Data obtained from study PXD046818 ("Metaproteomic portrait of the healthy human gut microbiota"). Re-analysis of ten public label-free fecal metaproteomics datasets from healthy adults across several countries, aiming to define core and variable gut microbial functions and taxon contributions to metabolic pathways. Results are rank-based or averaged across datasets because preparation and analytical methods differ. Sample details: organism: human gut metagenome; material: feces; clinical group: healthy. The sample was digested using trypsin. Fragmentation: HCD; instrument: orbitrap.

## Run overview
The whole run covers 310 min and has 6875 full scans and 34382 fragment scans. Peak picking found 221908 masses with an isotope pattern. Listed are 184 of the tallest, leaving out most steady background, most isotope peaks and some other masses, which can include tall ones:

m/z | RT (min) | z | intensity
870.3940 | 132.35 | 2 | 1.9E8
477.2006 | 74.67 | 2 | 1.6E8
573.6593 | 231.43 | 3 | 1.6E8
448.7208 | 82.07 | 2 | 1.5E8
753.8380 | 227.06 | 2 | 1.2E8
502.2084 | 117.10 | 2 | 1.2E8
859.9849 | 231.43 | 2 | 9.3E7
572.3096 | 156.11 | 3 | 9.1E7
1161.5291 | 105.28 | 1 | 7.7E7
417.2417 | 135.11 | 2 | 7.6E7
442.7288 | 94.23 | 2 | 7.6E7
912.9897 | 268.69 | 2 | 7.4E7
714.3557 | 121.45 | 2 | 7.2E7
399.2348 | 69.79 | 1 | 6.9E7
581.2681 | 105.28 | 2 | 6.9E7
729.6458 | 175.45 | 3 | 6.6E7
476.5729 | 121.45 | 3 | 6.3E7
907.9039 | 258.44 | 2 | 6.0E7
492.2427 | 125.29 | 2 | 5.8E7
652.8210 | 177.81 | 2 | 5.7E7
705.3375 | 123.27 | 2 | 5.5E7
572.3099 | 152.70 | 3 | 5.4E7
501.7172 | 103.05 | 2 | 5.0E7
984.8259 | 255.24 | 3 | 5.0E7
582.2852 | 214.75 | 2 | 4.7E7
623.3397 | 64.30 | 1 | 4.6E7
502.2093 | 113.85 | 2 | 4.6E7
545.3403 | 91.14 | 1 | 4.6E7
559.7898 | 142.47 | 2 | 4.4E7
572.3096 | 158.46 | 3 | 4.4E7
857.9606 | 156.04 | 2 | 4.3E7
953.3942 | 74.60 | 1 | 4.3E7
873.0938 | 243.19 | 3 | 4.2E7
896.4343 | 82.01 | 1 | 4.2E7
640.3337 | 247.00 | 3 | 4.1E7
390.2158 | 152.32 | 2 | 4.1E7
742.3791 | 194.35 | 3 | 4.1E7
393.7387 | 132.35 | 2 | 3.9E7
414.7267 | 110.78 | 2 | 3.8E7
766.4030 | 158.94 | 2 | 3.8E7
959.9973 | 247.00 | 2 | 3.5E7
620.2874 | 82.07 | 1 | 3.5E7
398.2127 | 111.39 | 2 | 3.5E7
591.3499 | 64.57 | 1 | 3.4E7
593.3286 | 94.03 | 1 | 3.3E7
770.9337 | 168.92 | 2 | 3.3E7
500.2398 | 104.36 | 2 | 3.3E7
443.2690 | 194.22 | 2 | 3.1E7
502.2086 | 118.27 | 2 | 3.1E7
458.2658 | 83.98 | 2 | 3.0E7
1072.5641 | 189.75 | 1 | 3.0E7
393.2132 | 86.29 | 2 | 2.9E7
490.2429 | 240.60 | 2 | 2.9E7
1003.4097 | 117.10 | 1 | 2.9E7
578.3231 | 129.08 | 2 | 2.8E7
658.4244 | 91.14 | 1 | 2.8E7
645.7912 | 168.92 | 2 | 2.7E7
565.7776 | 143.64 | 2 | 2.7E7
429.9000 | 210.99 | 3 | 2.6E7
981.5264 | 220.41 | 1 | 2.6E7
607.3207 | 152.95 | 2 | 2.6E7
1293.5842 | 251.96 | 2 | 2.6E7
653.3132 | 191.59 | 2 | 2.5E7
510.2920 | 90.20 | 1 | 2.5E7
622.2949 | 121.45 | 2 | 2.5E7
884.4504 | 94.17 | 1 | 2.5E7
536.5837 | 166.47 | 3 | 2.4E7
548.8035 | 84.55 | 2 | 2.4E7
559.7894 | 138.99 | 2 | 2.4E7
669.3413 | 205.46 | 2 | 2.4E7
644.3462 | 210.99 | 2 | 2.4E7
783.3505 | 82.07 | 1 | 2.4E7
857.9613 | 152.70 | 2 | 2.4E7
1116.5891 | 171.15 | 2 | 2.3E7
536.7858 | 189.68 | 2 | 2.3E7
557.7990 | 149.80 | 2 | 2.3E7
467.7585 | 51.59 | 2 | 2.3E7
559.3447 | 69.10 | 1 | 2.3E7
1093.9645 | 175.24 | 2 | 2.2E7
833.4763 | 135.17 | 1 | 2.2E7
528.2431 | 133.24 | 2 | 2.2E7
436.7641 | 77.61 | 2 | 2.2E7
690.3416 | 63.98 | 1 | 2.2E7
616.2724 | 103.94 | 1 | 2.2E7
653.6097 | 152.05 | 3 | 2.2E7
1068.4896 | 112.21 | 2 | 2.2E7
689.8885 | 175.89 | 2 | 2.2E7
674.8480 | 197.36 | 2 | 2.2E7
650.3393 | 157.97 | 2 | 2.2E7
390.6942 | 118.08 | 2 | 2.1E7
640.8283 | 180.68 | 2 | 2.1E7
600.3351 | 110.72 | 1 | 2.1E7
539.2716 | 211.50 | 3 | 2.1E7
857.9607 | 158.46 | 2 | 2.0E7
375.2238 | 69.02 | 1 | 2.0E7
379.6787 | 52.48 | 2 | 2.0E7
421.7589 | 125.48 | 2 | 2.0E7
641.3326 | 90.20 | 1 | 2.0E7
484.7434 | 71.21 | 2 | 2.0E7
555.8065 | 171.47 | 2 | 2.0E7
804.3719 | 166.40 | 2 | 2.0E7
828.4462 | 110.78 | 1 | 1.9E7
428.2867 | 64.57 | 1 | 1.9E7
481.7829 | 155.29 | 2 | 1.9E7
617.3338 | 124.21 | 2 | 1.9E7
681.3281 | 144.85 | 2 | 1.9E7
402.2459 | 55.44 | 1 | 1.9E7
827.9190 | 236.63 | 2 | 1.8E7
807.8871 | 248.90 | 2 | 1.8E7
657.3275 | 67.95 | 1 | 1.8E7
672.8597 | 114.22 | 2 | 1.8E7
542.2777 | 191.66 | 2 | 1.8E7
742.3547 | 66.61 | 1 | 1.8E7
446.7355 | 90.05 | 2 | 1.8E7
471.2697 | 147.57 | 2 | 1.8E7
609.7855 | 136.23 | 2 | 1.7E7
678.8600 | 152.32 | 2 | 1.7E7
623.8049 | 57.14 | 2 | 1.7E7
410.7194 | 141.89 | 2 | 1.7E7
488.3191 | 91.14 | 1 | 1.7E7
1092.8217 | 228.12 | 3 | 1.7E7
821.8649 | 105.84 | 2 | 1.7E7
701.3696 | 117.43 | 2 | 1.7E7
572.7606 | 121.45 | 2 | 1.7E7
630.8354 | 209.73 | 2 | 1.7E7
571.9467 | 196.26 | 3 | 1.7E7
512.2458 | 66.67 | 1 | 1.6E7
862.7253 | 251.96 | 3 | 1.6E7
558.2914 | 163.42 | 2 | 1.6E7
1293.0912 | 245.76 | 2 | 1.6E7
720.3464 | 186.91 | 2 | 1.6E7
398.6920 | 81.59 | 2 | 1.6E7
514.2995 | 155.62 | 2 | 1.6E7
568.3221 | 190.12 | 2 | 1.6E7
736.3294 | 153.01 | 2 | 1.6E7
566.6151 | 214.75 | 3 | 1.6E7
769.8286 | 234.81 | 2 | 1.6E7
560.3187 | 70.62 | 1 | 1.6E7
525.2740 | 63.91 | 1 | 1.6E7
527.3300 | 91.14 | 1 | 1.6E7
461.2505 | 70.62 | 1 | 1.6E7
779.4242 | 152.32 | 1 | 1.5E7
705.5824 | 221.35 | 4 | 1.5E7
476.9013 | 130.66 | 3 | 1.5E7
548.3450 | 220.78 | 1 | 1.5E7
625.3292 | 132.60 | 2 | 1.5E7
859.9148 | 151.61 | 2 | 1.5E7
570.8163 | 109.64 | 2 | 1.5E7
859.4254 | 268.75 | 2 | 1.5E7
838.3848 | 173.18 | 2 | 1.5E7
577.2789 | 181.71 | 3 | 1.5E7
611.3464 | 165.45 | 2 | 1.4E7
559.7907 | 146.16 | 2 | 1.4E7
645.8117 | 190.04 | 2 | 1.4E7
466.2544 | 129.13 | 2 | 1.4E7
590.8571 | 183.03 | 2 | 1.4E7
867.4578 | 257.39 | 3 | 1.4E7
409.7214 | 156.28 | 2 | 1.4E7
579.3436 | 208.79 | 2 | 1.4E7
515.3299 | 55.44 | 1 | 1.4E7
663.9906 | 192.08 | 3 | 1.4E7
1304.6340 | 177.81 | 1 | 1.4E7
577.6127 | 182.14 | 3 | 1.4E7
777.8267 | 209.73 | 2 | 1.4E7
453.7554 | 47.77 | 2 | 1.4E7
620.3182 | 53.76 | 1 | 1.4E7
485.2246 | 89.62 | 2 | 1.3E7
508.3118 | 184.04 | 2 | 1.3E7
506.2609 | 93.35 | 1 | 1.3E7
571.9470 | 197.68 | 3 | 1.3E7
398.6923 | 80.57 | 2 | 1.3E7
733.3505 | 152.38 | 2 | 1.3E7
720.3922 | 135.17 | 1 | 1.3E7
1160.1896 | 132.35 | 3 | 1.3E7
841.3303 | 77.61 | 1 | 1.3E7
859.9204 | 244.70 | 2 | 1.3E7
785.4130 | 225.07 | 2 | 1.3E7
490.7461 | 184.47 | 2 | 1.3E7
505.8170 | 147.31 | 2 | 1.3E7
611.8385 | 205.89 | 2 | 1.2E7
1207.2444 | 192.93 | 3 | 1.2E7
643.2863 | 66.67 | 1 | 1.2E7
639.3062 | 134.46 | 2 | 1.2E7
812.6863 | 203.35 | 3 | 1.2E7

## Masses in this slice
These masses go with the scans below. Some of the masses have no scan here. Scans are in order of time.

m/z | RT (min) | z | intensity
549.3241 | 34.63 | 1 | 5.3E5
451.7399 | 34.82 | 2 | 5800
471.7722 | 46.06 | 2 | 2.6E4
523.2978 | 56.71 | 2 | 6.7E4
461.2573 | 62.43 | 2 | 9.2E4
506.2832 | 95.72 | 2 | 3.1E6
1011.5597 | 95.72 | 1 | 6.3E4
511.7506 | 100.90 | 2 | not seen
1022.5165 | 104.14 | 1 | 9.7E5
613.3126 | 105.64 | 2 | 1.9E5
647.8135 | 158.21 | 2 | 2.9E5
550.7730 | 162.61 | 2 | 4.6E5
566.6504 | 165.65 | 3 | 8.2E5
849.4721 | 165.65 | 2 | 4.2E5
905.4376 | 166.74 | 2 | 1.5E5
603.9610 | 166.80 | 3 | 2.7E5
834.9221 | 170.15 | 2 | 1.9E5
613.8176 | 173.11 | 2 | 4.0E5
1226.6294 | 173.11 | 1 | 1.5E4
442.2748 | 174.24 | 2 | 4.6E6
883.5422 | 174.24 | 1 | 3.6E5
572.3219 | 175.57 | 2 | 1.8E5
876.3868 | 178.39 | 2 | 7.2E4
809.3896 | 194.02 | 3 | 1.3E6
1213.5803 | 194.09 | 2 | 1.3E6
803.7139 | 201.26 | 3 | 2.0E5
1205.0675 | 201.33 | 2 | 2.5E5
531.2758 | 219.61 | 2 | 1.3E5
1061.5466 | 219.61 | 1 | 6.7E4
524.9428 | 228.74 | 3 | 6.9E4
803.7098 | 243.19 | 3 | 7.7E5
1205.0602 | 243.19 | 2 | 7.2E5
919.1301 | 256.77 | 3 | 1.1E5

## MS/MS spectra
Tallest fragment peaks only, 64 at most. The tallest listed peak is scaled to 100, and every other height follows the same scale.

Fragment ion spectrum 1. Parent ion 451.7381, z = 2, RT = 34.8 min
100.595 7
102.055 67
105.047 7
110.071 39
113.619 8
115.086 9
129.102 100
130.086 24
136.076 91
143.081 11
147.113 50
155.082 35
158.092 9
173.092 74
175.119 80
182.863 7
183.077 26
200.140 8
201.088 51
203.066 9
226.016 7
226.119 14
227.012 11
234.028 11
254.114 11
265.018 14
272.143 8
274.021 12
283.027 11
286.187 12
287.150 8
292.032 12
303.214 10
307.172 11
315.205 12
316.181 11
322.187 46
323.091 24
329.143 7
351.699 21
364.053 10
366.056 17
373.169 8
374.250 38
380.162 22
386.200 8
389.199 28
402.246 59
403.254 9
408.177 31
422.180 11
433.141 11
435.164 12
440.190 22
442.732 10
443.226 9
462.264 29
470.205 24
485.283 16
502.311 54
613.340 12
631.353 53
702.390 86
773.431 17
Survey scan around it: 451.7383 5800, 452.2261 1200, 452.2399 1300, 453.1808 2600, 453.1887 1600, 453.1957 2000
Suggested sequence: EAAEQAKR
Certainty: 99%
What each peak is:
| m/z | ion |
|---|---|
| 102.055 | a(1) |
| 115.086 | int AA-CO |
| 143.081 | int AA |
| 158.092 | y(1)-NH3 |
| 173.092 | a(2) |
| 175.119 | y(1) |
| 183.077 | b(2)-H2O |
| 200.140 | int AK |
| 201.088 | b(2) |
| 254.114 | b(3)-H2O |
| 286.187 | y(2)-NH3 |
| 303.214 | y(2) |
| 307.172 | y(5)-H2O++ |
| 316.181 | y(5)++ |
| 351.699 | y(6)++ |
| 374.250 | y(3) |
| 442.732 | parent-H2O++ |
| 443.226 | parent-NH3++ |
| 485.283 | y(4)-NH3 |
| 502.311 | y(4) |
| 613.340 | y(5)-H2O |
| 631.353 | y(5) |
| 702.390 | y(6) |
| 773.431 | y(7) |

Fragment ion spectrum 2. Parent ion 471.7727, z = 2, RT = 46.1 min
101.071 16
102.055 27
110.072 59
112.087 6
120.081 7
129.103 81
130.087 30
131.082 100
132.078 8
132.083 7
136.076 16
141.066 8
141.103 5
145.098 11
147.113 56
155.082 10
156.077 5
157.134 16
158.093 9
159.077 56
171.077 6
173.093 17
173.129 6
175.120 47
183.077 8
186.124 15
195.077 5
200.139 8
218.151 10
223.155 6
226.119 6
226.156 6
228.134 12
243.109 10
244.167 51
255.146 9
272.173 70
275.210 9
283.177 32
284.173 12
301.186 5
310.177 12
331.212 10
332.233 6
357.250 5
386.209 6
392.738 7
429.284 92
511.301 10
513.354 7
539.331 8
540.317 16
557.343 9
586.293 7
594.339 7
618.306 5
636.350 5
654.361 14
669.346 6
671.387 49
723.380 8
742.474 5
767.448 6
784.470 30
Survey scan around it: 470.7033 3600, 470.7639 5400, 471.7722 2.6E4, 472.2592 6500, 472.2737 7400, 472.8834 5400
Suggested sequence: SALNQPGKK
Certainty: 99%
What each peak is:
| m/z | ion |
|---|---|
| 101.071 | imm(Q) |
| 129.103 | y(1)-H2O |
| 130.087 | y(1)-NH3 |
| 131.082 | a(2) |
| 132.083 | a(2) 13C |
| 141.066 | b(2)-H2O |
| 147.113 | y(1) |
| 155.082 | int PG |
| 159.077 | b(2) |
| 186.124 | int GK |
| 200.139 | int LN-CO |
| 226.119 | int QP |
| 228.134 | int LN |
| 243.109 | int NQ |
| 244.167 | a(3) |
| 275.210 | y(2) |
| 283.177 | int PGK |
| 332.233 | y(3) |
| 386.209 | b(4) |
| 392.738 | y(7)++ |
| 429.284 | y(4) |
| 540.317 | y(5)-NH3 |
| 557.343 | y(5) |
| 654.361 | y(6)-NH3 |
| 671.387 | y(6) |
| 767.448 | y(7)-NH3 |
| 784.470 | y(7) |

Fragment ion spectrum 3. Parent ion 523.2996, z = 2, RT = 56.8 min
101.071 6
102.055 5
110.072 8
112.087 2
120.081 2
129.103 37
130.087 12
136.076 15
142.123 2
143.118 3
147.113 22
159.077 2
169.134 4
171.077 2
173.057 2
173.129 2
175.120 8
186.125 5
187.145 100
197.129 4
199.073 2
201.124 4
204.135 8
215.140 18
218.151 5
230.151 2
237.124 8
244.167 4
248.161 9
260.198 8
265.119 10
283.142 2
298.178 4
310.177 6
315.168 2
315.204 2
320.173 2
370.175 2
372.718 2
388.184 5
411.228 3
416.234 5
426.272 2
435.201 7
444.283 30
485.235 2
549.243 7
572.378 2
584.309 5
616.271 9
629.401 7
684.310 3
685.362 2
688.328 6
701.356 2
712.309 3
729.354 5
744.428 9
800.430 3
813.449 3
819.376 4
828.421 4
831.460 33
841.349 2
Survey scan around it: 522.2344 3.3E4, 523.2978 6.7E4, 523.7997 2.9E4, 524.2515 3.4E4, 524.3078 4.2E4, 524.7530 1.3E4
Suggested sequence: TLSN(+0.98)GKPVTK
Certainty: 99%
What each peak is:
| m/z | ion |
|---|---|
| 129.103 | y(1)-H2O |
| 130.087 | y(1)-NH3 |
| 147.113 | y(1) |
| 173.057 | int N(+0.98)G |
| 173.129 | int LS-CO |
| 186.125 | int GK |
| 187.145 | a(2) |
| 197.129 | b(2)-H2O |
| 201.124 | int LS |
| 215.140 | b(2) |
| 230.151 | y(2)-H2O |
| 248.161 | y(2) |
| 298.178 | int PVT |
| 315.204 | y(6)++ |
| 372.718 | y(7)++ |
| 388.184 | int SN(+0.98)GK |
| 416.234 | y(8)++ |
| 426.272 | y(4)-H2O |
| 444.283 | y(4) |
| 572.378 | y(5) |
| 584.309 | b(6)-H2O |
| 629.401 | y(6) |
| 744.428 | y(7) |
| 813.449 | y(8)-H2O |
| 831.460 | y(8) |

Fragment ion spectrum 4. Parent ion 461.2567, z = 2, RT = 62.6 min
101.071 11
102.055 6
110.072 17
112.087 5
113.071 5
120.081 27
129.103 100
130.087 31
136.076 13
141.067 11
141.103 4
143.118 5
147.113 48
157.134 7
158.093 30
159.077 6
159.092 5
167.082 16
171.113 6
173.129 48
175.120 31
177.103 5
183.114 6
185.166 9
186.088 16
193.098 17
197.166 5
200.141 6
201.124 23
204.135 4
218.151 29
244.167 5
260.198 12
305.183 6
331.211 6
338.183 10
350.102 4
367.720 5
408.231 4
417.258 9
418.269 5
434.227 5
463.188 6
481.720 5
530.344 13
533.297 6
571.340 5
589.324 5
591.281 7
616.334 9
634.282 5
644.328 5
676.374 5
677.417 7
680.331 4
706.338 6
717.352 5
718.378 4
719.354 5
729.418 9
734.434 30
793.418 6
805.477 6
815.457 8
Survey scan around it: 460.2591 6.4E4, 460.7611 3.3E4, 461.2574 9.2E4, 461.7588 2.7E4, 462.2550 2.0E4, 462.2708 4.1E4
Suggested sequence: KLM(+15.99)DSIAK
Certainty: 99%
What each peak is:
| m/z | ion |
|---|---|
| 129.103 | y(1)-H2O |
| 130.087 | y(1)-NH3 |
| 147.113 | y(1) |
| 200.141 | y(2)-H2O |
| 201.124 | y(2)-NH3 |
| 218.151 | y(2) |
| 350.102 | int M(+15.99)DS |
| 418.269 | y(4) |
| 463.188 | int LM(+15.99)DS |
| 533.297 | y(5) |
| 591.281 | b(5) |
| 616.334 | y(6)-CH4SO |
| 680.331 | y(6) |
| 729.418 | y(7)-CH4SO |
| 793.418 | y(7) |

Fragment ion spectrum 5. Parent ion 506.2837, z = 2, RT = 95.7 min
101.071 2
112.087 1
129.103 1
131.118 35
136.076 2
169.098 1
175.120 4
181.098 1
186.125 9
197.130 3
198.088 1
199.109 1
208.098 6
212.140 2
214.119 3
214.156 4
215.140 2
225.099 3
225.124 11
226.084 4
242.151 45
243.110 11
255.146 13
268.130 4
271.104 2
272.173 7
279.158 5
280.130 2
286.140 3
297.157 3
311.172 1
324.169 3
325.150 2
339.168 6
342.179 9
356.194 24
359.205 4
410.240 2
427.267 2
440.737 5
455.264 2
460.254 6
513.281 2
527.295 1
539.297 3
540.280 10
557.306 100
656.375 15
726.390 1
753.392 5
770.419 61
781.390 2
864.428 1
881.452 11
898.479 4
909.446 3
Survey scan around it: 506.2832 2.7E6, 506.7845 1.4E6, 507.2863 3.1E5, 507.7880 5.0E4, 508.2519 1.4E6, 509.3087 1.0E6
Suggested sequence: LQNVPTSPR
Certainty: 99%
What each peak is:
| m/z | ion |
|---|---|
| 101.071 | imm(Q) |
| 112.087 | imm(R-NH3) |
| 175.120 | y(1) |
| 181.098 | int PT-H2O |
| 186.125 | int NV-CO |
| 197.130 | int VP |
| 199.109 | int PT |
| 214.119 | int NV |
| 214.156 | a(2) |
| 225.124 | b(2)-NH3 |
| 242.151 | b(2) |
| 243.110 | int QN |
| 255.146 | y(2)-NH3 |
| 268.130 | int PTS-H2O |
| 272.173 | y(2) |
| 279.158 | y(5)++ |
| 286.140 | int PTS |
| 311.172 | int NVP |
| 339.168 | b(3)-NH3 |
| 342.179 | y(3)-NH3 |
| 356.194 | b(3) |
| 359.205 | y(3) |
| 427.267 | a(4) |
| 440.737 | y(8)-H2O++ |
| 455.264 | b(4) |
| 460.254 | y(4) |
| 539.297 | y(5)-H2O |
| 540.280 | y(5)-NH3 |
| 557.306 | y(5) |
| 656.375 | y(6) |
| 753.392 | y(7)-NH3 |
| 770.419 | y(7) |
| 881.452 | y(8)-NH3 |
| 898.479 | y(8) |

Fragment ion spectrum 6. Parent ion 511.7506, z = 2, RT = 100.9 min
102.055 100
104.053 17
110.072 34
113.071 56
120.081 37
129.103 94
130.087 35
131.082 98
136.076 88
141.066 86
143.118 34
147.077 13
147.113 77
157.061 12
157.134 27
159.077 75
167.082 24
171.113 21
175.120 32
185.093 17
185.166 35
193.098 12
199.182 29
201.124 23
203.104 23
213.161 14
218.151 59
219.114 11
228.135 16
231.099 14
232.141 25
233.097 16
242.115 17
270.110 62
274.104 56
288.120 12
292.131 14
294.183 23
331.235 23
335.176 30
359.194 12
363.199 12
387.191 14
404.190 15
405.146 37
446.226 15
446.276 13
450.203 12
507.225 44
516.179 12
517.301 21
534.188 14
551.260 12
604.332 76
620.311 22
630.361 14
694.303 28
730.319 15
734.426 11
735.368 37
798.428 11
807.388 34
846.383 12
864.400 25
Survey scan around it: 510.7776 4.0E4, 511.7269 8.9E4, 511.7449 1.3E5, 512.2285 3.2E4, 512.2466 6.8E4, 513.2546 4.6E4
Suggested sequence: GTEMSADIAK
Certainty: 90%
What each peak is:
| m/z | ion |
|---|---|
| 102.055 | imm(E) |
| 104.053 | imm(M) |
| 129.103 | y(1)-H2O |
| 130.087 | y(1)-NH3 |
| 131.082 | a(2) |
| 141.066 | b(2)-H2O |
| 147.113 | y(1) |
| 159.077 | b(2) |
| 201.124 | y(2)-NH3 |
| 218.151 | y(2) |
| 270.110 | b(3)-H2O |
| 274.104 | int SAD |
| 288.120 | b(3) |
| 331.235 | y(3) |
| 387.191 | int SADI |
| 405.146 | int MSAD |
| 517.301 | y(5) |
| 604.332 | y(6) |
| 735.368 | y(7) |

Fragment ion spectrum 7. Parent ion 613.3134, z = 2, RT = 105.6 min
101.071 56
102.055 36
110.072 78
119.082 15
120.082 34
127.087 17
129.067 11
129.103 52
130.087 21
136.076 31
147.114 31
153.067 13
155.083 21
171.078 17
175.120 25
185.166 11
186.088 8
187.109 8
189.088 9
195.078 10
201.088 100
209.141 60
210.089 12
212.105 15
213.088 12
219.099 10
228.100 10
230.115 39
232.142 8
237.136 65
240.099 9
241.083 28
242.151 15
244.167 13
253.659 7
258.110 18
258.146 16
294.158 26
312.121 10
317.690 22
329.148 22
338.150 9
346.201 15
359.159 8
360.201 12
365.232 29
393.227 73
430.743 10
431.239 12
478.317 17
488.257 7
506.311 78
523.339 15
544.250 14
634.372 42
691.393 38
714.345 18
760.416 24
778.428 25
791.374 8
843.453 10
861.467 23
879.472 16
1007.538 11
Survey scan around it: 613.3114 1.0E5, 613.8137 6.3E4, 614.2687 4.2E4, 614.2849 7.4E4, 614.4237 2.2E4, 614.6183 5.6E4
Suggested sequence: HVGVLQGSTQEA
Certainty: 99%
What each peak is:
| m/z | ion |
|---|---|
| 101.071 | imm(Q) |
| 102.055 | imm(E) |
| 110.072 | imm(H) |
| 171.078 | int ST-H2O |
| 186.088 | int QG |
| 189.088 | int ST |
| 201.088 | y(2)-H2O |
| 209.141 | a(2) |
| 212.105 | int TQ-H2O |
| 219.099 | y(2) |
| 230.115 | int TQ |
| 237.136 | b(2) |
| 240.099 | int QE-H2O |
| 242.151 | int LQ |
| 258.110 | int QE |
| 294.158 | b(3) |
| 317.690 | b(6)++ |
| 329.148 | y(3)-H2O |
| 346.201 | b(7)++ |
| 359.159 | int TQE |
| 365.232 | a(4) |
| 393.227 | b(4) |
| 431.239 | b(9)-H2O++ |
| 478.317 | a(5) |
| 506.311 | b(5) |
| 634.372 | b(6) |
| 691.393 | b(7) |
| 760.416 | b(8)-H2O |
| 778.428 | b(8) |
| 861.467 | b(9)-H2O |
| 879.472 | b(9) |
| 1007.538 | b(10) |

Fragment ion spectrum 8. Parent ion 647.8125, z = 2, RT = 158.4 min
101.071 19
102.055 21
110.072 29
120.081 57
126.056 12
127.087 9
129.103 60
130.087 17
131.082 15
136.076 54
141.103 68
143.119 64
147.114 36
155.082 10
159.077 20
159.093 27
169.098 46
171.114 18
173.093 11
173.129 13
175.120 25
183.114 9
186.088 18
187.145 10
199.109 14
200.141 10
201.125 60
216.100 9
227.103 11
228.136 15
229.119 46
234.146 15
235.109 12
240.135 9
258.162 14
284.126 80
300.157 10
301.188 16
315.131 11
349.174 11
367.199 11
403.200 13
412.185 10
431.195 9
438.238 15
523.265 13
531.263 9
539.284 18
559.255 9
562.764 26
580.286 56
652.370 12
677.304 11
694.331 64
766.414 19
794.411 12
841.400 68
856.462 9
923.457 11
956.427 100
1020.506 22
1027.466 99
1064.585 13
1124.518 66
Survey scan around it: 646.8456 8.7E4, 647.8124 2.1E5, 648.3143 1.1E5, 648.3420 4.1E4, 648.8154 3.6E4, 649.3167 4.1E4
Suggested sequence: AVPADFNGGSFGR
Certainty: 99%
What each peak is:
| m/z | ion |
|---|---|
| 120.081 | imm(F) |
| 143.119 | a(2) |
| 171.114 | b(2) |
| 175.120 | y(1) |
| 284.126 | int PAD |
| 431.195 | int PADF |
| 523.265 | y(5) |
| 562.764 | y(11)++ |
| 580.286 | y(6) |
| 677.304 | y(7)-NH3 |
| 694.331 | y(7) |
| 841.400 | y(8) |
| 956.427 | y(9) |
| 1027.466 | y(10) |
| 1124.518 | y(11) |

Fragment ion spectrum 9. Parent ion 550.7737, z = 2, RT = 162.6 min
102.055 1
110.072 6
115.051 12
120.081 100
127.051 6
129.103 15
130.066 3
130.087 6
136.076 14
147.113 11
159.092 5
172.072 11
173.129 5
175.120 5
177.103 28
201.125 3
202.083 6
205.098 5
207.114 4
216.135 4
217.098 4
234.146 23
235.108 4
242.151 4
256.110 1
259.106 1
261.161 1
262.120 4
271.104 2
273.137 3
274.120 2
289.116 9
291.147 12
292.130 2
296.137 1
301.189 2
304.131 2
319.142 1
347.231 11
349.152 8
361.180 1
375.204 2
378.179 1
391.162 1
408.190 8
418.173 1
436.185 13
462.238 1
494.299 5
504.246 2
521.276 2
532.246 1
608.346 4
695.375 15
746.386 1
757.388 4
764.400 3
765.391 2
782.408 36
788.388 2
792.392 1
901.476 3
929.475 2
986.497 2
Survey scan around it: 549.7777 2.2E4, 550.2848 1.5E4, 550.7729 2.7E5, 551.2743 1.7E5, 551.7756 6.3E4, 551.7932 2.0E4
Suggested sequence: GGGFSSNFLSK
Certainty: 99%
What each peak is:
| m/z | ion |
|---|---|
| 115.051 | b(2) |
| 120.081 | imm(F) |
| 129.103 | y(1)-H2O |
| 130.087 | y(1)-NH3 |
| 147.113 | y(1) |
| 172.072 | b(3) |
| 173.129 | int LS-CO |
| 177.103 | int GF-CO |
| 201.125 | int LS |
| 202.083 | int SN |
| 205.098 | int GF |
| 207.114 | int FS-CO |
| 216.135 | y(2)-H2O |
| 217.098 | int FS-H2O |
| 234.146 | y(2) |
| 235.108 | int FS |
| 261.161 | int FL |
| 262.120 | int NF |
| 271.104 | int SSN-H2O |
| 274.120 | int GFS-H2O |
| 289.116 | int SSN |
| 291.147 | a(4) |
| 292.130 | int GFS |
| 319.142 | b(4) |
| 347.231 | y(3) |
| 349.152 | int SNF |
| 375.204 | int NFL |
| 436.185 | int FSSN |
| 462.238 | int SNFL |
| 494.299 | y(4) |
| 608.346 | y(5) |
| 695.375 | y(6) |
| 764.400 | y(7)-H2O |
| 782.408 | y(7) |
| 929.475 | y(8) |
| 986.497 | y(9) |

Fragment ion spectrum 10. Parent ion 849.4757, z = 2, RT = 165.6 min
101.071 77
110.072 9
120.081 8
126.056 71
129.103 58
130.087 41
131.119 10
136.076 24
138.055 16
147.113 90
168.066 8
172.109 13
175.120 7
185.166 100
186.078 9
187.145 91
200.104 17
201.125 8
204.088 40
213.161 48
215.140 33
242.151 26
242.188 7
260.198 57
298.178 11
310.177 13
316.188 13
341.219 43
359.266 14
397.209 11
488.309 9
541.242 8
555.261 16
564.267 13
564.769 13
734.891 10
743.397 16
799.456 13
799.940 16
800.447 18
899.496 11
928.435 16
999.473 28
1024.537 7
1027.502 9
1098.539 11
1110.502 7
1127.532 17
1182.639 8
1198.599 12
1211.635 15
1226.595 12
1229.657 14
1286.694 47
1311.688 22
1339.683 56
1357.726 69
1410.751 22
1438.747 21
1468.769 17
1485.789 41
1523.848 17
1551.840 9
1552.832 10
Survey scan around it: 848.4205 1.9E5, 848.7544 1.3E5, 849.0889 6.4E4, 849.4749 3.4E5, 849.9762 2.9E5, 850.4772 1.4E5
Suggested sequence: VLQAGSSRPWQEVLK
Certainty: 99%
What each peak is:
| m/z | ion |
|---|---|
| 101.071 | imm(Q) |
| 129.103 | y(1)-H2O |
| 130.087 | y(1)-NH3 |
| 147.113 | y(1) |
| 172.109 | int QA-CO |
| 185.166 | a(2) |
| 200.104 | int QA |
| 213.161 | b(2) |
| 242.151 | int LQ |
| 242.188 | y(2)-H2O |
| 260.198 | y(2) |
| 341.219 | b(3) |
| 359.266 | y(3) |
| 488.309 | y(4) |
| 541.242 | int PWQE |
| 734.891 | y(13)-NH3++ |
| 743.397 | y(13)++ |
| 799.940 | y(14)++ |
| 800.447 | y(14)++ 13C |
| 899.496 | y(7) |
| 1286.694 | y(11) |
| 1311.688 | a(12) |
| 1339.683 | b(12) |
| 1357.726 | y(12) |
| 1410.751 | a(13) |
| 1438.747 | b(13) |
| 1468.769 | y(13)-NH3 |
| 1485.789 | y(13) |
| 1523.848 | a(14) |
| 1551.840 | b(14) |
| 1552.832 | b(14) 13C |

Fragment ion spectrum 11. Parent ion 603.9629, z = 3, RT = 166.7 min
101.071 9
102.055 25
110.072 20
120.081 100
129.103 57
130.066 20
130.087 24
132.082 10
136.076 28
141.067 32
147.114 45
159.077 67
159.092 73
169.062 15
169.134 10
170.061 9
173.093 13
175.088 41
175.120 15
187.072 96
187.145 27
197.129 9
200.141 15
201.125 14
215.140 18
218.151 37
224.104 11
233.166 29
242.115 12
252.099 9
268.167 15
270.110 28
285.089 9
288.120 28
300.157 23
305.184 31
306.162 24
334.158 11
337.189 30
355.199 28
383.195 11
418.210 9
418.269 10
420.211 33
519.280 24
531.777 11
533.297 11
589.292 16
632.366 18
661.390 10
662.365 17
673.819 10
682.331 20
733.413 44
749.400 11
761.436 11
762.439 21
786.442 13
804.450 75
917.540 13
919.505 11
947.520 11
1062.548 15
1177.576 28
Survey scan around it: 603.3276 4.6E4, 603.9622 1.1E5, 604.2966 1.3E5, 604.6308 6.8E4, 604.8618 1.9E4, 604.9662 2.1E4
Suggested sequence: GELFWDDGQTKDTVAK
Certainty: 99%
What each peak is:
| m/z | ion |
|---|---|
| 101.071 | imm(Q) |
| 102.055 | imm(E) |
| 120.081 | imm(F) |
| 129.103 | y(1)-H2O |
| 130.087 | y(1)-NH3 |
| 147.114 | y(1) |
| 159.077 | a(2) |
| 159.092 | imm(W) |
| 169.062 | b(2)-H2O |
| 187.072 | b(2) |
| 200.141 | y(2)-H2O |
| 201.125 | y(2)-NH3 |
| 218.151 | y(2) |
| 300.157 | b(3) |
| 306.162 | int FW-CO |
| 334.158 | int FW |
| 418.269 | y(4) |
| 531.777 | y(10)++ |
| 533.297 | y(5) |
| 589.292 | y(11)++ |
| 661.390 | y(6) |
| 673.819 | y(12)-NH3++ |
| 682.331 | y(12)++ |
| 762.439 | y(7) |
| 947.520 | y(9) |
| 1062.548 | y(10) |
| 1177.576 | y(11) |

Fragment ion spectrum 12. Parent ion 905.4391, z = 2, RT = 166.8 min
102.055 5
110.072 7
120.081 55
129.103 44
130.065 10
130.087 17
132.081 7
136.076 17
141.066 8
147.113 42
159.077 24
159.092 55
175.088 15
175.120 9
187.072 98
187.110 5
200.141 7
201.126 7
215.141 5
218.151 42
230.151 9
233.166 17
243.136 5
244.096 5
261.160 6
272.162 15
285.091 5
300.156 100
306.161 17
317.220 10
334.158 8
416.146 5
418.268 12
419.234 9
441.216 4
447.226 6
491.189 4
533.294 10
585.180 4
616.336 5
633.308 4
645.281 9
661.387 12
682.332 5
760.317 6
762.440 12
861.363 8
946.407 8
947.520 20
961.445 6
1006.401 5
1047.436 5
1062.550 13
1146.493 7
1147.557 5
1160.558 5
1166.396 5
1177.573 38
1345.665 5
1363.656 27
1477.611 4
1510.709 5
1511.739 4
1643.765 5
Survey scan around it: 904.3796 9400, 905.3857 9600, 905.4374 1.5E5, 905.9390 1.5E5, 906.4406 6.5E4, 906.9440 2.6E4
Same neutral mass as scan 11, at another charge and at about the same time. Recurring here: scan 11's y(4), y(5), y(6), y(7), y(9), y(10), y(11) and y(12)++.
Suggested sequence: GELFWDDGQTKDTVAK
Certainty: 99%
What each peak is:
| m/z | ion |
|---|---|
| 102.055 | imm(E) |
| 120.081 | imm(F) |
| 129.103 | y(1)-H2O |
| 130.087 | y(1)-NH3 |
| 147.113 | y(1) |
| 159.077 | a(2) |
| 159.092 | imm(W) |
| 187.072 | b(2) |
| 200.141 | y(2)-H2O |
| 201.126 | y(2)-NH3 |
| 215.141 | int EL-CO |
| 218.151 | y(2) |
| 230.151 | int TK |
| 233.166 | int LF-CO |
| 243.136 | int EL |
| 261.160 | int LF |
| 272.162 | a(3) |
| 300.156 | b(3) |
| 306.161 | int FW-CO |
| 317.220 | y(3) |
| 334.158 | int FW |
| 416.146 | int DDGQ |
| 418.268 | y(4) |
| 419.234 | a(4) |
| 447.226 | b(4) |
| 533.294 | y(5) |
| 633.308 | b(5) |
| 661.387 | y(6) |
| 682.332 | y(12)++ |
| 762.440 | y(7) |
| 947.520 | y(9) |
| 1062.550 | y(10) |
| 1160.558 | y(11)-NH3 |
| 1177.573 | y(11) |
| 1363.656 | y(12) |

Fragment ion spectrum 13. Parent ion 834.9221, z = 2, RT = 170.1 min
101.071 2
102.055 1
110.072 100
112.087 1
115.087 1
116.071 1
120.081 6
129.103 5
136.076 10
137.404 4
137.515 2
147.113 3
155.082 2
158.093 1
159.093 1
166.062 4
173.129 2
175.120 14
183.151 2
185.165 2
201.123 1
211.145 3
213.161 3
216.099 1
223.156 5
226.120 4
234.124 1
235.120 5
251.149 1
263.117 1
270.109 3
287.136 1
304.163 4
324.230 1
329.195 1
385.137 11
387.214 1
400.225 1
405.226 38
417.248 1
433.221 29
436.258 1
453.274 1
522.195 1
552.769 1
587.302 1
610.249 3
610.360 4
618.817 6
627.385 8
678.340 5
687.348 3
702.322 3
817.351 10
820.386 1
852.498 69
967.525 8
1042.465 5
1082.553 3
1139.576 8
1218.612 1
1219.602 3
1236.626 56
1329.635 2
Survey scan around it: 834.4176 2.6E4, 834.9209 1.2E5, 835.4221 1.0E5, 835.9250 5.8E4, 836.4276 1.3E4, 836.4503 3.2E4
Suggested sequence: (-17.03)-QAIHPGDDPQPLIER
Certainty: 99%
What each peak is:
| m/z | ion |
|---|---|
| 101.071 | imm(Q) |
| 102.055 | imm(E) |
| 110.072 | imm(H) |
| 112.087 | imm(R-NH3) |
| 155.082 | a(2) |
| 158.093 | y(1)-NH3 |
| 175.120 | y(1) |
| 183.151 | int PL-CO |
| 211.145 | int PL |
| 223.156 | int IH-CO |
| 226.120 | int PQ |
| 235.120 | int HP |
| 251.149 | int IH |
| 270.109 | int PGD |
| 287.136 | y(2)-NH3 |
| 304.163 | y(2) |
| 324.230 | int PLI |
| 385.137 | int PGDD |
| 400.225 | y(3)-NH3 |
| 405.226 | a(4) |
| 417.248 | y(3) |
| 433.221 | b(4) |
| 436.258 | int PQPL |
| 453.274 | int PLIE |
| 587.302 | b(6) |
| 610.249 | int PGDDPQ |
| 610.360 | y(5)-NH3 |
| 618.817 | y(11)++ |
| 627.385 | y(5) |
| 678.340 | y(12)-H2O++ |
| 687.348 | y(12)++ |
| 702.322 | b(7) |
| 817.351 | b(8) |
| 852.498 | y(7) |
| 967.525 | y(8) |
| 1042.465 | b(10) |
| 1082.553 | y(9) |
| 1139.576 | y(10) |
| 1218.612 | y(11)-H2O |
| 1219.602 | y(11)-NH3 |
| 1236.626 | y(11) |

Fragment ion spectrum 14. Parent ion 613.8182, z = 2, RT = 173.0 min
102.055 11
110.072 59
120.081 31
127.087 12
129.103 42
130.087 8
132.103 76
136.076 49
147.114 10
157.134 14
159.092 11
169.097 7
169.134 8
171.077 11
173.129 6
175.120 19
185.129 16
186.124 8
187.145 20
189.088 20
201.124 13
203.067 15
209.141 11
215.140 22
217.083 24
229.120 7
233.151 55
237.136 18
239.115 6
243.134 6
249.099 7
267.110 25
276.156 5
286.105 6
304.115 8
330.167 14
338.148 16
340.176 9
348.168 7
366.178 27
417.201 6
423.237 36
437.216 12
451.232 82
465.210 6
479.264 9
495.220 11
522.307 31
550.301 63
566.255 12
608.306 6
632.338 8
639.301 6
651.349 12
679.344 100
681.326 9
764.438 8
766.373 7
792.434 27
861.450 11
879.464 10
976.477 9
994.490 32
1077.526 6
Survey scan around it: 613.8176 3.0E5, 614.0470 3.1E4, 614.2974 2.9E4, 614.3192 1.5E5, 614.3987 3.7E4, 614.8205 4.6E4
Suggested sequence: LAEHVELSDTI
Certainty: 99%
What each peak is:
| m/z | ion |
|---|---|
| 102.055 | imm(E) |
| 110.072 | imm(H) |
| 132.103 | y(1) |
| 157.134 | a(2) |
| 173.129 | int LS-CO |
| 185.129 | b(2) |
| 189.088 | int DT-CO |
| 201.124 | int LS |
| 203.067 | int SD |
| 209.141 | int HV-CO |
| 215.140 | y(2)-H2O |
| 217.083 | int DT |
| 229.120 | int VE |
| 233.151 | y(2) |
| 237.136 | int HV |
| 239.115 | int EH-CO |
| 243.134 | int EL |
| 249.099 | int EH-H2O |
| 267.110 | int EH |
| 286.105 | int SDT-H2O |
| 304.115 | int SDT |
| 330.167 | y(3)-H2O |
| 338.148 | int AEH |
| 340.176 | b(6)++ |
| 348.168 | int EHV-H2O |
| 366.178 | int EHV |
| 417.201 | y(4)-H2O |
| 423.237 | a(4) |
| 437.216 | int AEHV |
| 451.232 | b(4) |
| 479.264 | int HVEL |
| 495.220 | int EHVE |
| 522.307 | a(5) |
| 550.301 | b(5) |
| 651.349 | a(6) |
| 679.344 | b(6) |
| 764.438 | a(7) |
| 792.434 | b(7) |
| 861.450 | b(8)-H2O |
| 879.464 | b(8) |
| 976.477 | b(9)-H2O |
| 994.490 | b(9) |
| 1077.526 | b(10)-H2O |

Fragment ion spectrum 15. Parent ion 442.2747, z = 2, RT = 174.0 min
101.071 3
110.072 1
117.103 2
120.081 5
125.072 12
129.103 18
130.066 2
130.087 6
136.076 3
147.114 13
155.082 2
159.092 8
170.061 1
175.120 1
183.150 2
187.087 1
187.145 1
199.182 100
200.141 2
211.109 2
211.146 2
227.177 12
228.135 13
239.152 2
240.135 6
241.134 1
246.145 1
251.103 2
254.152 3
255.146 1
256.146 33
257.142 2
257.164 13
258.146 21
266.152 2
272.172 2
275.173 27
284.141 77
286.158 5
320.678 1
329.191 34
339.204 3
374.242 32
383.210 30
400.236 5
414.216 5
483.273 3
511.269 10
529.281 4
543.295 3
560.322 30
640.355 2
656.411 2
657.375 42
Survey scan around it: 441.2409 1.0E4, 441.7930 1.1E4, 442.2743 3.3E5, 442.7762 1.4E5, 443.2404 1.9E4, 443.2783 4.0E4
Suggested sequence: LIPWVQK
Certainty: 85%
What each peak is:
| m/z | ion |
|---|---|
| 101.071 | imm(Q) |
| 129.103 | y(1)-H2O |
| 130.087 | y(1)-NH3 |
| 147.114 | y(1) |
| 159.092 | imm(W) |
| 183.150 | int IP-CO |
| 199.182 | a(2) |
| 200.141 | int VQ-CO |
| 211.146 | int IP |
| 227.177 | b(2) |
| 228.135 | int VQ |
| 256.146 | int PW-CO |
| 257.164 | y(2)-H2O |
| 258.146 | y(2)-NH3 |
| 275.173 | y(2) |
| 284.141 | int PW |
| 286.158 | int WV |
| 320.678 | y(5)-NH3++ |
| 329.191 | y(5)++ |
| 374.242 | y(3) |
| 383.210 | int PWV |
| 414.216 | int WVQ |
| 511.269 | int PWVQ |
| 543.295 | y(4)-NH3 |
| 560.322 | y(4) |
| 640.355 | y(5)-NH3 |
| 657.375 | y(5) |

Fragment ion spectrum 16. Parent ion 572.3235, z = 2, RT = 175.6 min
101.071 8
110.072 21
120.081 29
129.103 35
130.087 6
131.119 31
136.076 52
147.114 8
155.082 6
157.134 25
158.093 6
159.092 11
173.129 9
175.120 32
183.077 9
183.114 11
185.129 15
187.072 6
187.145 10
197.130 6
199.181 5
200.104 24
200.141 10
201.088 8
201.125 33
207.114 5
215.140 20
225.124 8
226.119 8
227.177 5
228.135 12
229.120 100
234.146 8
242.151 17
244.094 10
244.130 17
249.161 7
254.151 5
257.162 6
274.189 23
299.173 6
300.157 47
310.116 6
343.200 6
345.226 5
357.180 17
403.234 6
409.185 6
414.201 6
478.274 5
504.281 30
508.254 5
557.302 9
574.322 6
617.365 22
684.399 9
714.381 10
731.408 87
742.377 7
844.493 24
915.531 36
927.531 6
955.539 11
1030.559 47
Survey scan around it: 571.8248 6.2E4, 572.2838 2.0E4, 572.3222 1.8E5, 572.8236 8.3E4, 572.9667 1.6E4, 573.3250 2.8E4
Suggested sequence: IDAINITEVR
Certainty: 99%
What each peak is:
| m/z | ion |
|---|---|
| 157.134 | int AI-CO |
| 158.093 | y(1)-NH3 |
| 175.120 | y(1) |
| 185.129 | int AI |
| 187.072 | int DA |
| 187.145 | int IT-CO |
| 197.130 | int IT-H2O |
| 200.141 | int IN-CO |
| 201.125 | a(2) |
| 215.140 | int IT |
| 228.135 | int IN |
| 229.120 | b(2) |
| 257.162 | y(2)-NH3 |
| 274.189 | y(2) |
| 299.173 | int AIN |
| 300.157 | b(3) |
| 403.234 | y(3) |
| 414.201 | int DAIN |
| 504.281 | y(4) |
| 617.365 | y(5) |
| 714.381 | y(6)-NH3 |
| 731.408 | y(6) |
| 844.493 | y(7) |
| 915.531 | y(8) |
| 1030.559 | y(9) |

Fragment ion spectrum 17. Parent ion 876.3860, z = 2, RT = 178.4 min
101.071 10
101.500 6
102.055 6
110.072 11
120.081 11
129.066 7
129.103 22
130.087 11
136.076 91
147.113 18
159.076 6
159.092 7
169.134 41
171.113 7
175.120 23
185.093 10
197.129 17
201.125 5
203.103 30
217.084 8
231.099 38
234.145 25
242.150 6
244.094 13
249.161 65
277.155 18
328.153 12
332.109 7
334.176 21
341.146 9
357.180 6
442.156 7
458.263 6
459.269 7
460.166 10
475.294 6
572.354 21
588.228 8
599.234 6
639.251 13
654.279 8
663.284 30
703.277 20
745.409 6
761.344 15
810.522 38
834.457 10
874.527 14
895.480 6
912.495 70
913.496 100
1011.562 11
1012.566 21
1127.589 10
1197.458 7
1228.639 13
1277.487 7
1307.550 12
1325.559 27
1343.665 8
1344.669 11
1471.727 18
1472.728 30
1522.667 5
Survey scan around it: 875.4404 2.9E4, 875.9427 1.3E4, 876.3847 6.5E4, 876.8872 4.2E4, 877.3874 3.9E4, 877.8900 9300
Suggested sequence: no confident match

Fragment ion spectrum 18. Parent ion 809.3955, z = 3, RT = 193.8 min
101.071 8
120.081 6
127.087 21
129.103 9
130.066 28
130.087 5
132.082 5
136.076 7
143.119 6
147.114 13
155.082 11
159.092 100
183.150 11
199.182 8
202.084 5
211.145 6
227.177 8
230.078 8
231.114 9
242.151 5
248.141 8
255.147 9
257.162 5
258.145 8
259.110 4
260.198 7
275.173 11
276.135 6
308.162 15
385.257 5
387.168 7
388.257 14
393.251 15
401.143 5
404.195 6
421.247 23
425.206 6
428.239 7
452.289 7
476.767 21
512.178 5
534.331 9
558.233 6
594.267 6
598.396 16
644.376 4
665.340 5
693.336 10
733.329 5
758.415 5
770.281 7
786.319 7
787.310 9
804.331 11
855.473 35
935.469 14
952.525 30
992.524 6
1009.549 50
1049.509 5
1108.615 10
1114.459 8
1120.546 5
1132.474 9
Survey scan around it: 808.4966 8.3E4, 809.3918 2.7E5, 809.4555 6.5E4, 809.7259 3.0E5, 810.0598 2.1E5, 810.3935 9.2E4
Suggested sequence: QFQNGNDVNDWVGPPNNNGVIK
Certainty: 90%
What each peak is:
| m/z | ion |
|---|---|
| 101.071 | a(1) |
| 120.081 | imm(F) |
| 127.087 | int GP-CO |
| 129.103 | y(1)-H2O |
| 130.087 | y(1)-NH3 |
| 147.114 | y(1) |
| 155.082 | int GP |
| 159.092 | imm(W) |
| 202.084 | int ND-CO |
| 230.078 | int ND |
| 248.141 | a(2) |
| 259.110 | b(2)-NH3 |
| 260.198 | y(2) |
| 276.135 | b(2) |
| 387.168 | b(3)-NH3 |
| 401.143 | int NGND |
| 404.195 | b(3) |
| 428.239 | y(8)++ |
| 476.767 | y(9)++ |
| 558.233 | b(5)-NH3 |
| 594.267 | int PPNNNG |
| 644.376 | y(6) |
| 758.415 | y(7) |
| 786.319 | b(7)-H2O |
| 787.310 | b(7)-NH3 |
| 804.331 | b(7) |
| 855.473 | y(8) |
| 952.525 | y(9) |
| 992.524 | y(10)-NH3 |
| 1009.549 | y(10) |
| 1108.615 | y(11) |
| 1114.459 | b(10)-H2O |
| 1132.474 | b(10) |

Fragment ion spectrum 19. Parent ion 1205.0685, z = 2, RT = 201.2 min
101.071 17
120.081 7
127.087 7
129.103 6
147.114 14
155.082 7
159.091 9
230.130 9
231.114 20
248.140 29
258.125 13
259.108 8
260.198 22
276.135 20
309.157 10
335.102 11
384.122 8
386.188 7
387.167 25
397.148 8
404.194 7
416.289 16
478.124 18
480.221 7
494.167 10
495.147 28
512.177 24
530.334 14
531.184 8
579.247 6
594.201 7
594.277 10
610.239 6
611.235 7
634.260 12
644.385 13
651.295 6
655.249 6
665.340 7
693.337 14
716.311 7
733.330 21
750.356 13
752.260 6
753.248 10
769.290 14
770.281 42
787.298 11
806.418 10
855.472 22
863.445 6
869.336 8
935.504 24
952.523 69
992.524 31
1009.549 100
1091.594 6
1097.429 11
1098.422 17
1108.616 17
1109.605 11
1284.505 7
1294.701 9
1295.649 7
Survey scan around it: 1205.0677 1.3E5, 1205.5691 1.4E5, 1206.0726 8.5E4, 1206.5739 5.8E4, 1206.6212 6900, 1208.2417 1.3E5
Against scan 18, the neutral mass is about 17.04 Da lighter. Shared peaks include scan 18's y(1), y(2), y(6), y(8), y(9), y(10) and y(11). Shifted by that mass: that scan's b(7) to 787.298.
Suggested sequence: (-17.03)-QFQNGNDVNDWVGPPNNNGVIK
Certainty: 99%
What each peak is:
| m/z | ion |
|---|---|
| 101.071 | imm(Q) |
| 120.081 | imm(F) |
| 127.087 | int GP-CO |
| 129.103 | y(1)-H2O |
| 147.114 | y(1) |
| 155.082 | int GP |
| 159.091 | imm(W) |
| 231.114 | a(2) |
| 248.140 | int FQ-CO |
| 259.108 | b(2) |
| 260.198 | y(2) |
| 276.135 | int FQ |
| 309.157 | int PPN |
| 387.167 | b(3) |
| 416.289 | y(4) |
| 530.334 | y(5) |
| 644.385 | y(6) |
| 655.249 | b(6)-NH3 |
| 769.290 | b(7)-H2O |
| 770.281 | b(7)-NH3 |
| 787.298 | b(7) |
| 855.472 | y(8) |
| 869.336 | b(8)-NH3 |
| 935.504 | y(9)-NH3 |
| 952.523 | y(9) |
| 992.524 | y(10)-NH3 |
| 1009.549 | y(10) |
| 1091.594 | y(11)-NH3 |
| 1097.429 | b(10)-H2O |
| 1098.422 | b(10)-NH3 |
| 1108.616 | y(11) |
| 1284.505 | b(11)-NH3 |
| 1294.701 | y(12) |

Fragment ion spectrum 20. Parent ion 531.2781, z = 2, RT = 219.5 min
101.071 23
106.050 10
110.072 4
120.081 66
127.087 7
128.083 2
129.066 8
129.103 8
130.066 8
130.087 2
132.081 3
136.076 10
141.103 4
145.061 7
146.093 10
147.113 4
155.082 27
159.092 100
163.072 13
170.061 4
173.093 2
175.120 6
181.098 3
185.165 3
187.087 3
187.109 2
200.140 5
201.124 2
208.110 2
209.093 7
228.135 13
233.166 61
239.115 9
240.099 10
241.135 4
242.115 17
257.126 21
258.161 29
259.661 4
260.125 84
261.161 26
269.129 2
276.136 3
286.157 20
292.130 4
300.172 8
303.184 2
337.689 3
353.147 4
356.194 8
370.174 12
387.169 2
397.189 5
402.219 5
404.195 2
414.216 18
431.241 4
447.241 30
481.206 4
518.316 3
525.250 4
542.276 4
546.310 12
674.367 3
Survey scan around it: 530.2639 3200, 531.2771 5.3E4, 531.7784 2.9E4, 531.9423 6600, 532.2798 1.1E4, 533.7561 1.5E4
Suggested sequence: FIWVQQPGS
Certainty: 99%
What each peak is:
| m/z | ion |
|---|---|
| 101.071 | imm(Q) |
| 106.050 | y(1) |
| 120.081 | imm(F) |
| 127.087 | int PG-CO |
| 145.061 | y(2)-H2O |
| 155.082 | int PG |
| 159.092 | imm(W) |
| 163.072 | y(2) |
| 200.140 | int VQ-CO |
| 228.135 | int VQ |
| 233.166 | a(2) |
| 242.115 | y(3)-H2O |
| 257.126 | int QQ |
| 258.161 | int WV-CO |
| 260.125 | y(3) |
| 261.161 | b(2) |
| 286.157 | int WV |
| 300.172 | int IW |
| 356.194 | int VQQ |
| 370.174 | y(4)-H2O |
| 414.216 | int WVQ |
| 447.241 | b(3) |
| 518.316 | a(4) |
| 542.276 | int WVQQ |
| 546.310 | b(4) |
| 674.367 | b(5) |

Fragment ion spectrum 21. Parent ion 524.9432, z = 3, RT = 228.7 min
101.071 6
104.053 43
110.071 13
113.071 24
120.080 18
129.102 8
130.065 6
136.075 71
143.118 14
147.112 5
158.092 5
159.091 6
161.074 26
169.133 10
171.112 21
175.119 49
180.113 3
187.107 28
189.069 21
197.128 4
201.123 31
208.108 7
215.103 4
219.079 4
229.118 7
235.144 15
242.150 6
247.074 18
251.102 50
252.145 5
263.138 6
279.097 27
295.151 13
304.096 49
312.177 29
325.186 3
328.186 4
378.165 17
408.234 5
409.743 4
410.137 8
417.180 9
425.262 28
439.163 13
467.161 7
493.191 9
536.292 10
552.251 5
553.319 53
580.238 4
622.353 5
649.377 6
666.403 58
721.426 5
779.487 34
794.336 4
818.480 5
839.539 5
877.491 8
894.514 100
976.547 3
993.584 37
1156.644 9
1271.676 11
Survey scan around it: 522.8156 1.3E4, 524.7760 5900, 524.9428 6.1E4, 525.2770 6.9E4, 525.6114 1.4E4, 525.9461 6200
Suggested sequence: LGMDYVDILQIHR
Certainty: 99%
What each peak is:
| m/z | ion |
|---|---|
| 101.071 | imm(Q) |
| 104.053 | imm(M) |
| 110.071 | imm(H) |
| 136.075 | imm(Y) |
| 143.118 | a(2) |
| 158.092 | y(1)-NH3 |
| 161.074 | int GM-CO |
| 171.112 | b(2) |
| 175.119 | y(1) |
| 187.107 | int VD-CO |
| 189.069 | int GM |
| 201.123 | int DI-CO |
| 215.103 | int VD |
| 219.079 | int MD-CO |
| 229.118 | int DI |
| 235.144 | int YV-CO |
| 242.150 | int LQ |
| 247.074 | int MD |
| 251.102 | int DY-CO |
| 263.138 | int YV |
| 279.097 | int DY |
| 295.151 | y(2)-NH3 |
| 304.096 | int GMD |
| 312.177 | y(2) |
| 328.186 | int VDI |
| 378.165 | int DYV |
| 408.234 | y(3)-NH3 |
| 410.137 | int MDY |
| 417.180 | b(4) |
| 425.262 | y(3) |
| 467.161 | int GMDY |
| 493.191 | int DYVD |
| 536.292 | y(4)-NH3 |
| 552.251 | a(5) |
| 553.319 | y(4) |
| 580.238 | b(5) |
| 649.377 | y(5)-NH3 |
| 666.403 | y(5) |
| 779.487 | y(6) |
| 794.336 | b(7) |
| 877.491 | y(7)-NH3 |
| 894.514 | y(7) |
| 976.547 | y(8)-NH3 |
| 993.584 | y(8) |
| 1156.644 | y(9) |
| 1271.676 | y(10) |

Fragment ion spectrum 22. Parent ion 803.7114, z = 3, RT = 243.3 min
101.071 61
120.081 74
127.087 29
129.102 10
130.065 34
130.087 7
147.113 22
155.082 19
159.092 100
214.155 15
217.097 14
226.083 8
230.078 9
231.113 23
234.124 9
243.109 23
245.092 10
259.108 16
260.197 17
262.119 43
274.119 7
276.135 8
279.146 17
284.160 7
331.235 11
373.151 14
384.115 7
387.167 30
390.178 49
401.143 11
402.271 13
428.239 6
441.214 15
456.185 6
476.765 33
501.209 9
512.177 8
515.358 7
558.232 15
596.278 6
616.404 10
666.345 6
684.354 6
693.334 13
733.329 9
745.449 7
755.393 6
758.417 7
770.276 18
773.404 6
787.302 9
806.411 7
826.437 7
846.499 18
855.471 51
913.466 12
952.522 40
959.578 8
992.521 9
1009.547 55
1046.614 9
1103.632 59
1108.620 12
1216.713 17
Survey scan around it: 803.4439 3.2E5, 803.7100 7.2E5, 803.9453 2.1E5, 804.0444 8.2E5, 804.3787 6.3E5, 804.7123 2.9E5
Same neutral mass as scan 19, at another charge, but 42 min later. The peaks in common include that scan's b(3), b(7), y(1), y(2), y(8), y(9), y(10) and y(11).
Suggested sequence: (-17.03)-QFQNGNDVNDWVGPPNNNGVIK
Certainty: 99%
What each peak is:
| m/z | ion |
|---|---|
| 101.071 | imm(Q) |
| 120.081 | imm(F) |
| 127.087 | int GP-CO |
| 129.102 | y(1)-H2O |
| 130.087 | y(1)-NH3 |
| 147.113 | y(1) |
| 155.082 | int GP |
| 159.092 | imm(W) |
| 230.078 | int ND |
| 231.113 | a(2) |
| 243.109 | int QN |
| 259.108 | b(2) |
| 260.197 | y(2) |
| 276.135 | int FQ |
| 387.167 | b(3) |
| 401.143 | int NGND |
| 428.239 | y(8)++ |
| 476.765 | y(9)++ |
| 501.209 | b(4) |
| 558.232 | b(5) |
| 596.278 | int PNNNGV |
| 758.417 | y(7) |
| 770.276 | b(7)-NH3 |
| 787.302 | b(7) |
| 855.471 | y(8) |
| 952.522 | y(9) |
| 992.521 | y(10)-NH3 |
| 1009.547 | y(10) |
| 1108.620 | y(11) |
Probable second peptide in the scan: FNQIGSLTETLAAIK [z=2] - b(2) 262.119, y(3) 331.235, b(3) 390.178, y(4) 402.271, y(5) 515.358, y(6) 616.404, y(7) 745.449, y(8) 846.499, y(9) 959.578, y(10) 1046.614, y(11) 1103.632, y(12) 1216.713

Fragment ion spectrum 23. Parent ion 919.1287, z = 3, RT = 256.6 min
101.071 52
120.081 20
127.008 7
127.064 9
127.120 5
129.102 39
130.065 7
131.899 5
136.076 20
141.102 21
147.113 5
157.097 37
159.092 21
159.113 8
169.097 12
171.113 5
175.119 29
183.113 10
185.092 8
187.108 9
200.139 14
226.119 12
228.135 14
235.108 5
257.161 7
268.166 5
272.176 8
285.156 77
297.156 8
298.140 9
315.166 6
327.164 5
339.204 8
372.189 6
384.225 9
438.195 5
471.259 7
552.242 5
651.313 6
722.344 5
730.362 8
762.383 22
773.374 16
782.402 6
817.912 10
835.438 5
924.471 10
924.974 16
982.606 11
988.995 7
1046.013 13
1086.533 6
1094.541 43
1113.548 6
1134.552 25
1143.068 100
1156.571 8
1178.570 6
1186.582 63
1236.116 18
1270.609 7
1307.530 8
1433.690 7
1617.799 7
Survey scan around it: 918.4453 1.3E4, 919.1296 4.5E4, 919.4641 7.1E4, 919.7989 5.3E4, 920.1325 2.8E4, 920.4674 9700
Suggested sequence: GVQVSPPNENVAIYNPFRPWWER
Certainty: 99%
What each peak is:
| m/z | ion |
|---|---|
| 101.071 | imm(Q) |
| 120.081 | imm(F) |
| 129.102 | a(2) |
| 136.076 | imm(Y) |
| 157.097 | b(2) |
| 159.092 | imm(W) |
| 159.113 | int VS-CO |
| 169.097 | int VS-H2O |
| 171.113 | int VA |
| 175.119 | y(1) |
| 185.092 | int SP |
| 187.108 | int VS |
| 200.139 | int VQ-CO |
| 228.135 | int VQ |
| 257.161 | a(3) |
| 285.156 | b(3) |
| 297.156 | int QVS-H2O |
| 315.166 | int QVS |
| 384.225 | b(4) |
| 438.195 | int PPNE |
| 471.259 | b(5) |
| 552.242 | int PPNEN |
| 651.313 | int PPNENV |
| 762.383 | b(8)-NH3 |
| 773.374 | y(5) |
| 782.402 | y(11)++ |
| 817.912 | y(12)++ |
| 924.471 | y(14)++ |
| 924.974 | y(14)++ 13C |
| 988.995 | y(15)++ |
| 1046.013 | y(16)++ |
| 1094.541 | y(17)++ |
| 1134.552 | y(18)-NH3++ |
| 1143.068 | y(18)++ |
| 1156.571 | y(8)-NH3 |
| 1186.582 | y(19)++ |
| 1236.116 | y(20)++ |
| 1270.609 | y(9)-NH3 |
| 1617.799 | y(12)-NH3 |

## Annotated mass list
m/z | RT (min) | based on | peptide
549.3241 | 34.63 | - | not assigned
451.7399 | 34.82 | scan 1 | EAAEQAKR
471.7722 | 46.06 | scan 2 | SALNQPGKK
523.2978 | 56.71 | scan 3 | TLSN(+0.98)GKPVTK
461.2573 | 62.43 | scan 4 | KLM(+15.99)DSIAK
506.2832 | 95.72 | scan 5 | LQNVPTSPR
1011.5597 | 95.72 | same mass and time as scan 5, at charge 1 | LQNVPTSPR
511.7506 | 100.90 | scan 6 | GTEMSADIAK
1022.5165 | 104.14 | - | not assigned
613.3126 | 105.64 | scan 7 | HVGVLQGSTQEA
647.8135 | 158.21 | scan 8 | AVPADFNGGSFGR
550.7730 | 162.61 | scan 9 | GGGFSSNFLSK
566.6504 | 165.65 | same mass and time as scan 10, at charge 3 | VLQAGSSRPWQEVLK
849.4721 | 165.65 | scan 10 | VLQAGSSRPWQEVLK
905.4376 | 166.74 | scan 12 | GELFWDDGQTKDTVAK
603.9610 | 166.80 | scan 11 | GELFWDDGQTKDTVAK
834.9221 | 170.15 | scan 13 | (-17.03)-QAIHPGDDPQPLIER
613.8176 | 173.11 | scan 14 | LAEHVELSDTI
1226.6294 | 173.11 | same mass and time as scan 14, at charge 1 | LAEHVELSDTI
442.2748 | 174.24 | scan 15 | LIPWVQK
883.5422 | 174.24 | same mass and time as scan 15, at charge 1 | LIPWVQK
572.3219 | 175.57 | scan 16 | IDAINITEVR
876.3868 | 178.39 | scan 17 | not assigned
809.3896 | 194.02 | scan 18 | QFQNGNDVNDWVGPPNNNGVIK
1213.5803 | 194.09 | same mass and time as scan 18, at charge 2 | QFQNGNDVNDWVGPPNNNGVIK
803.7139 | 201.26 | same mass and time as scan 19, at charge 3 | (-17.03)-QFQNGNDVNDWVGPPNNNGVIK
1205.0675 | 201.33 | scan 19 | (-17.03)-QFQNGNDVNDWVGPPNNNGVIK
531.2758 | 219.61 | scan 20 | FIWVQQPGS
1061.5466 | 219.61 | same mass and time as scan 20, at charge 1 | FIWVQQPGS
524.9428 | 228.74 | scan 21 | LGMDYVDILQIHR
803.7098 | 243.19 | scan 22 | (-17.03)-QFQNGNDVNDWVGPPNNNGVIK
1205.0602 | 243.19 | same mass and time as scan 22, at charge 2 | (-17.03)-QFQNGNDVNDWVGPPNNNGVIK
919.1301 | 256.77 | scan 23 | GVQVSPPNENVAIYNPFRPWWER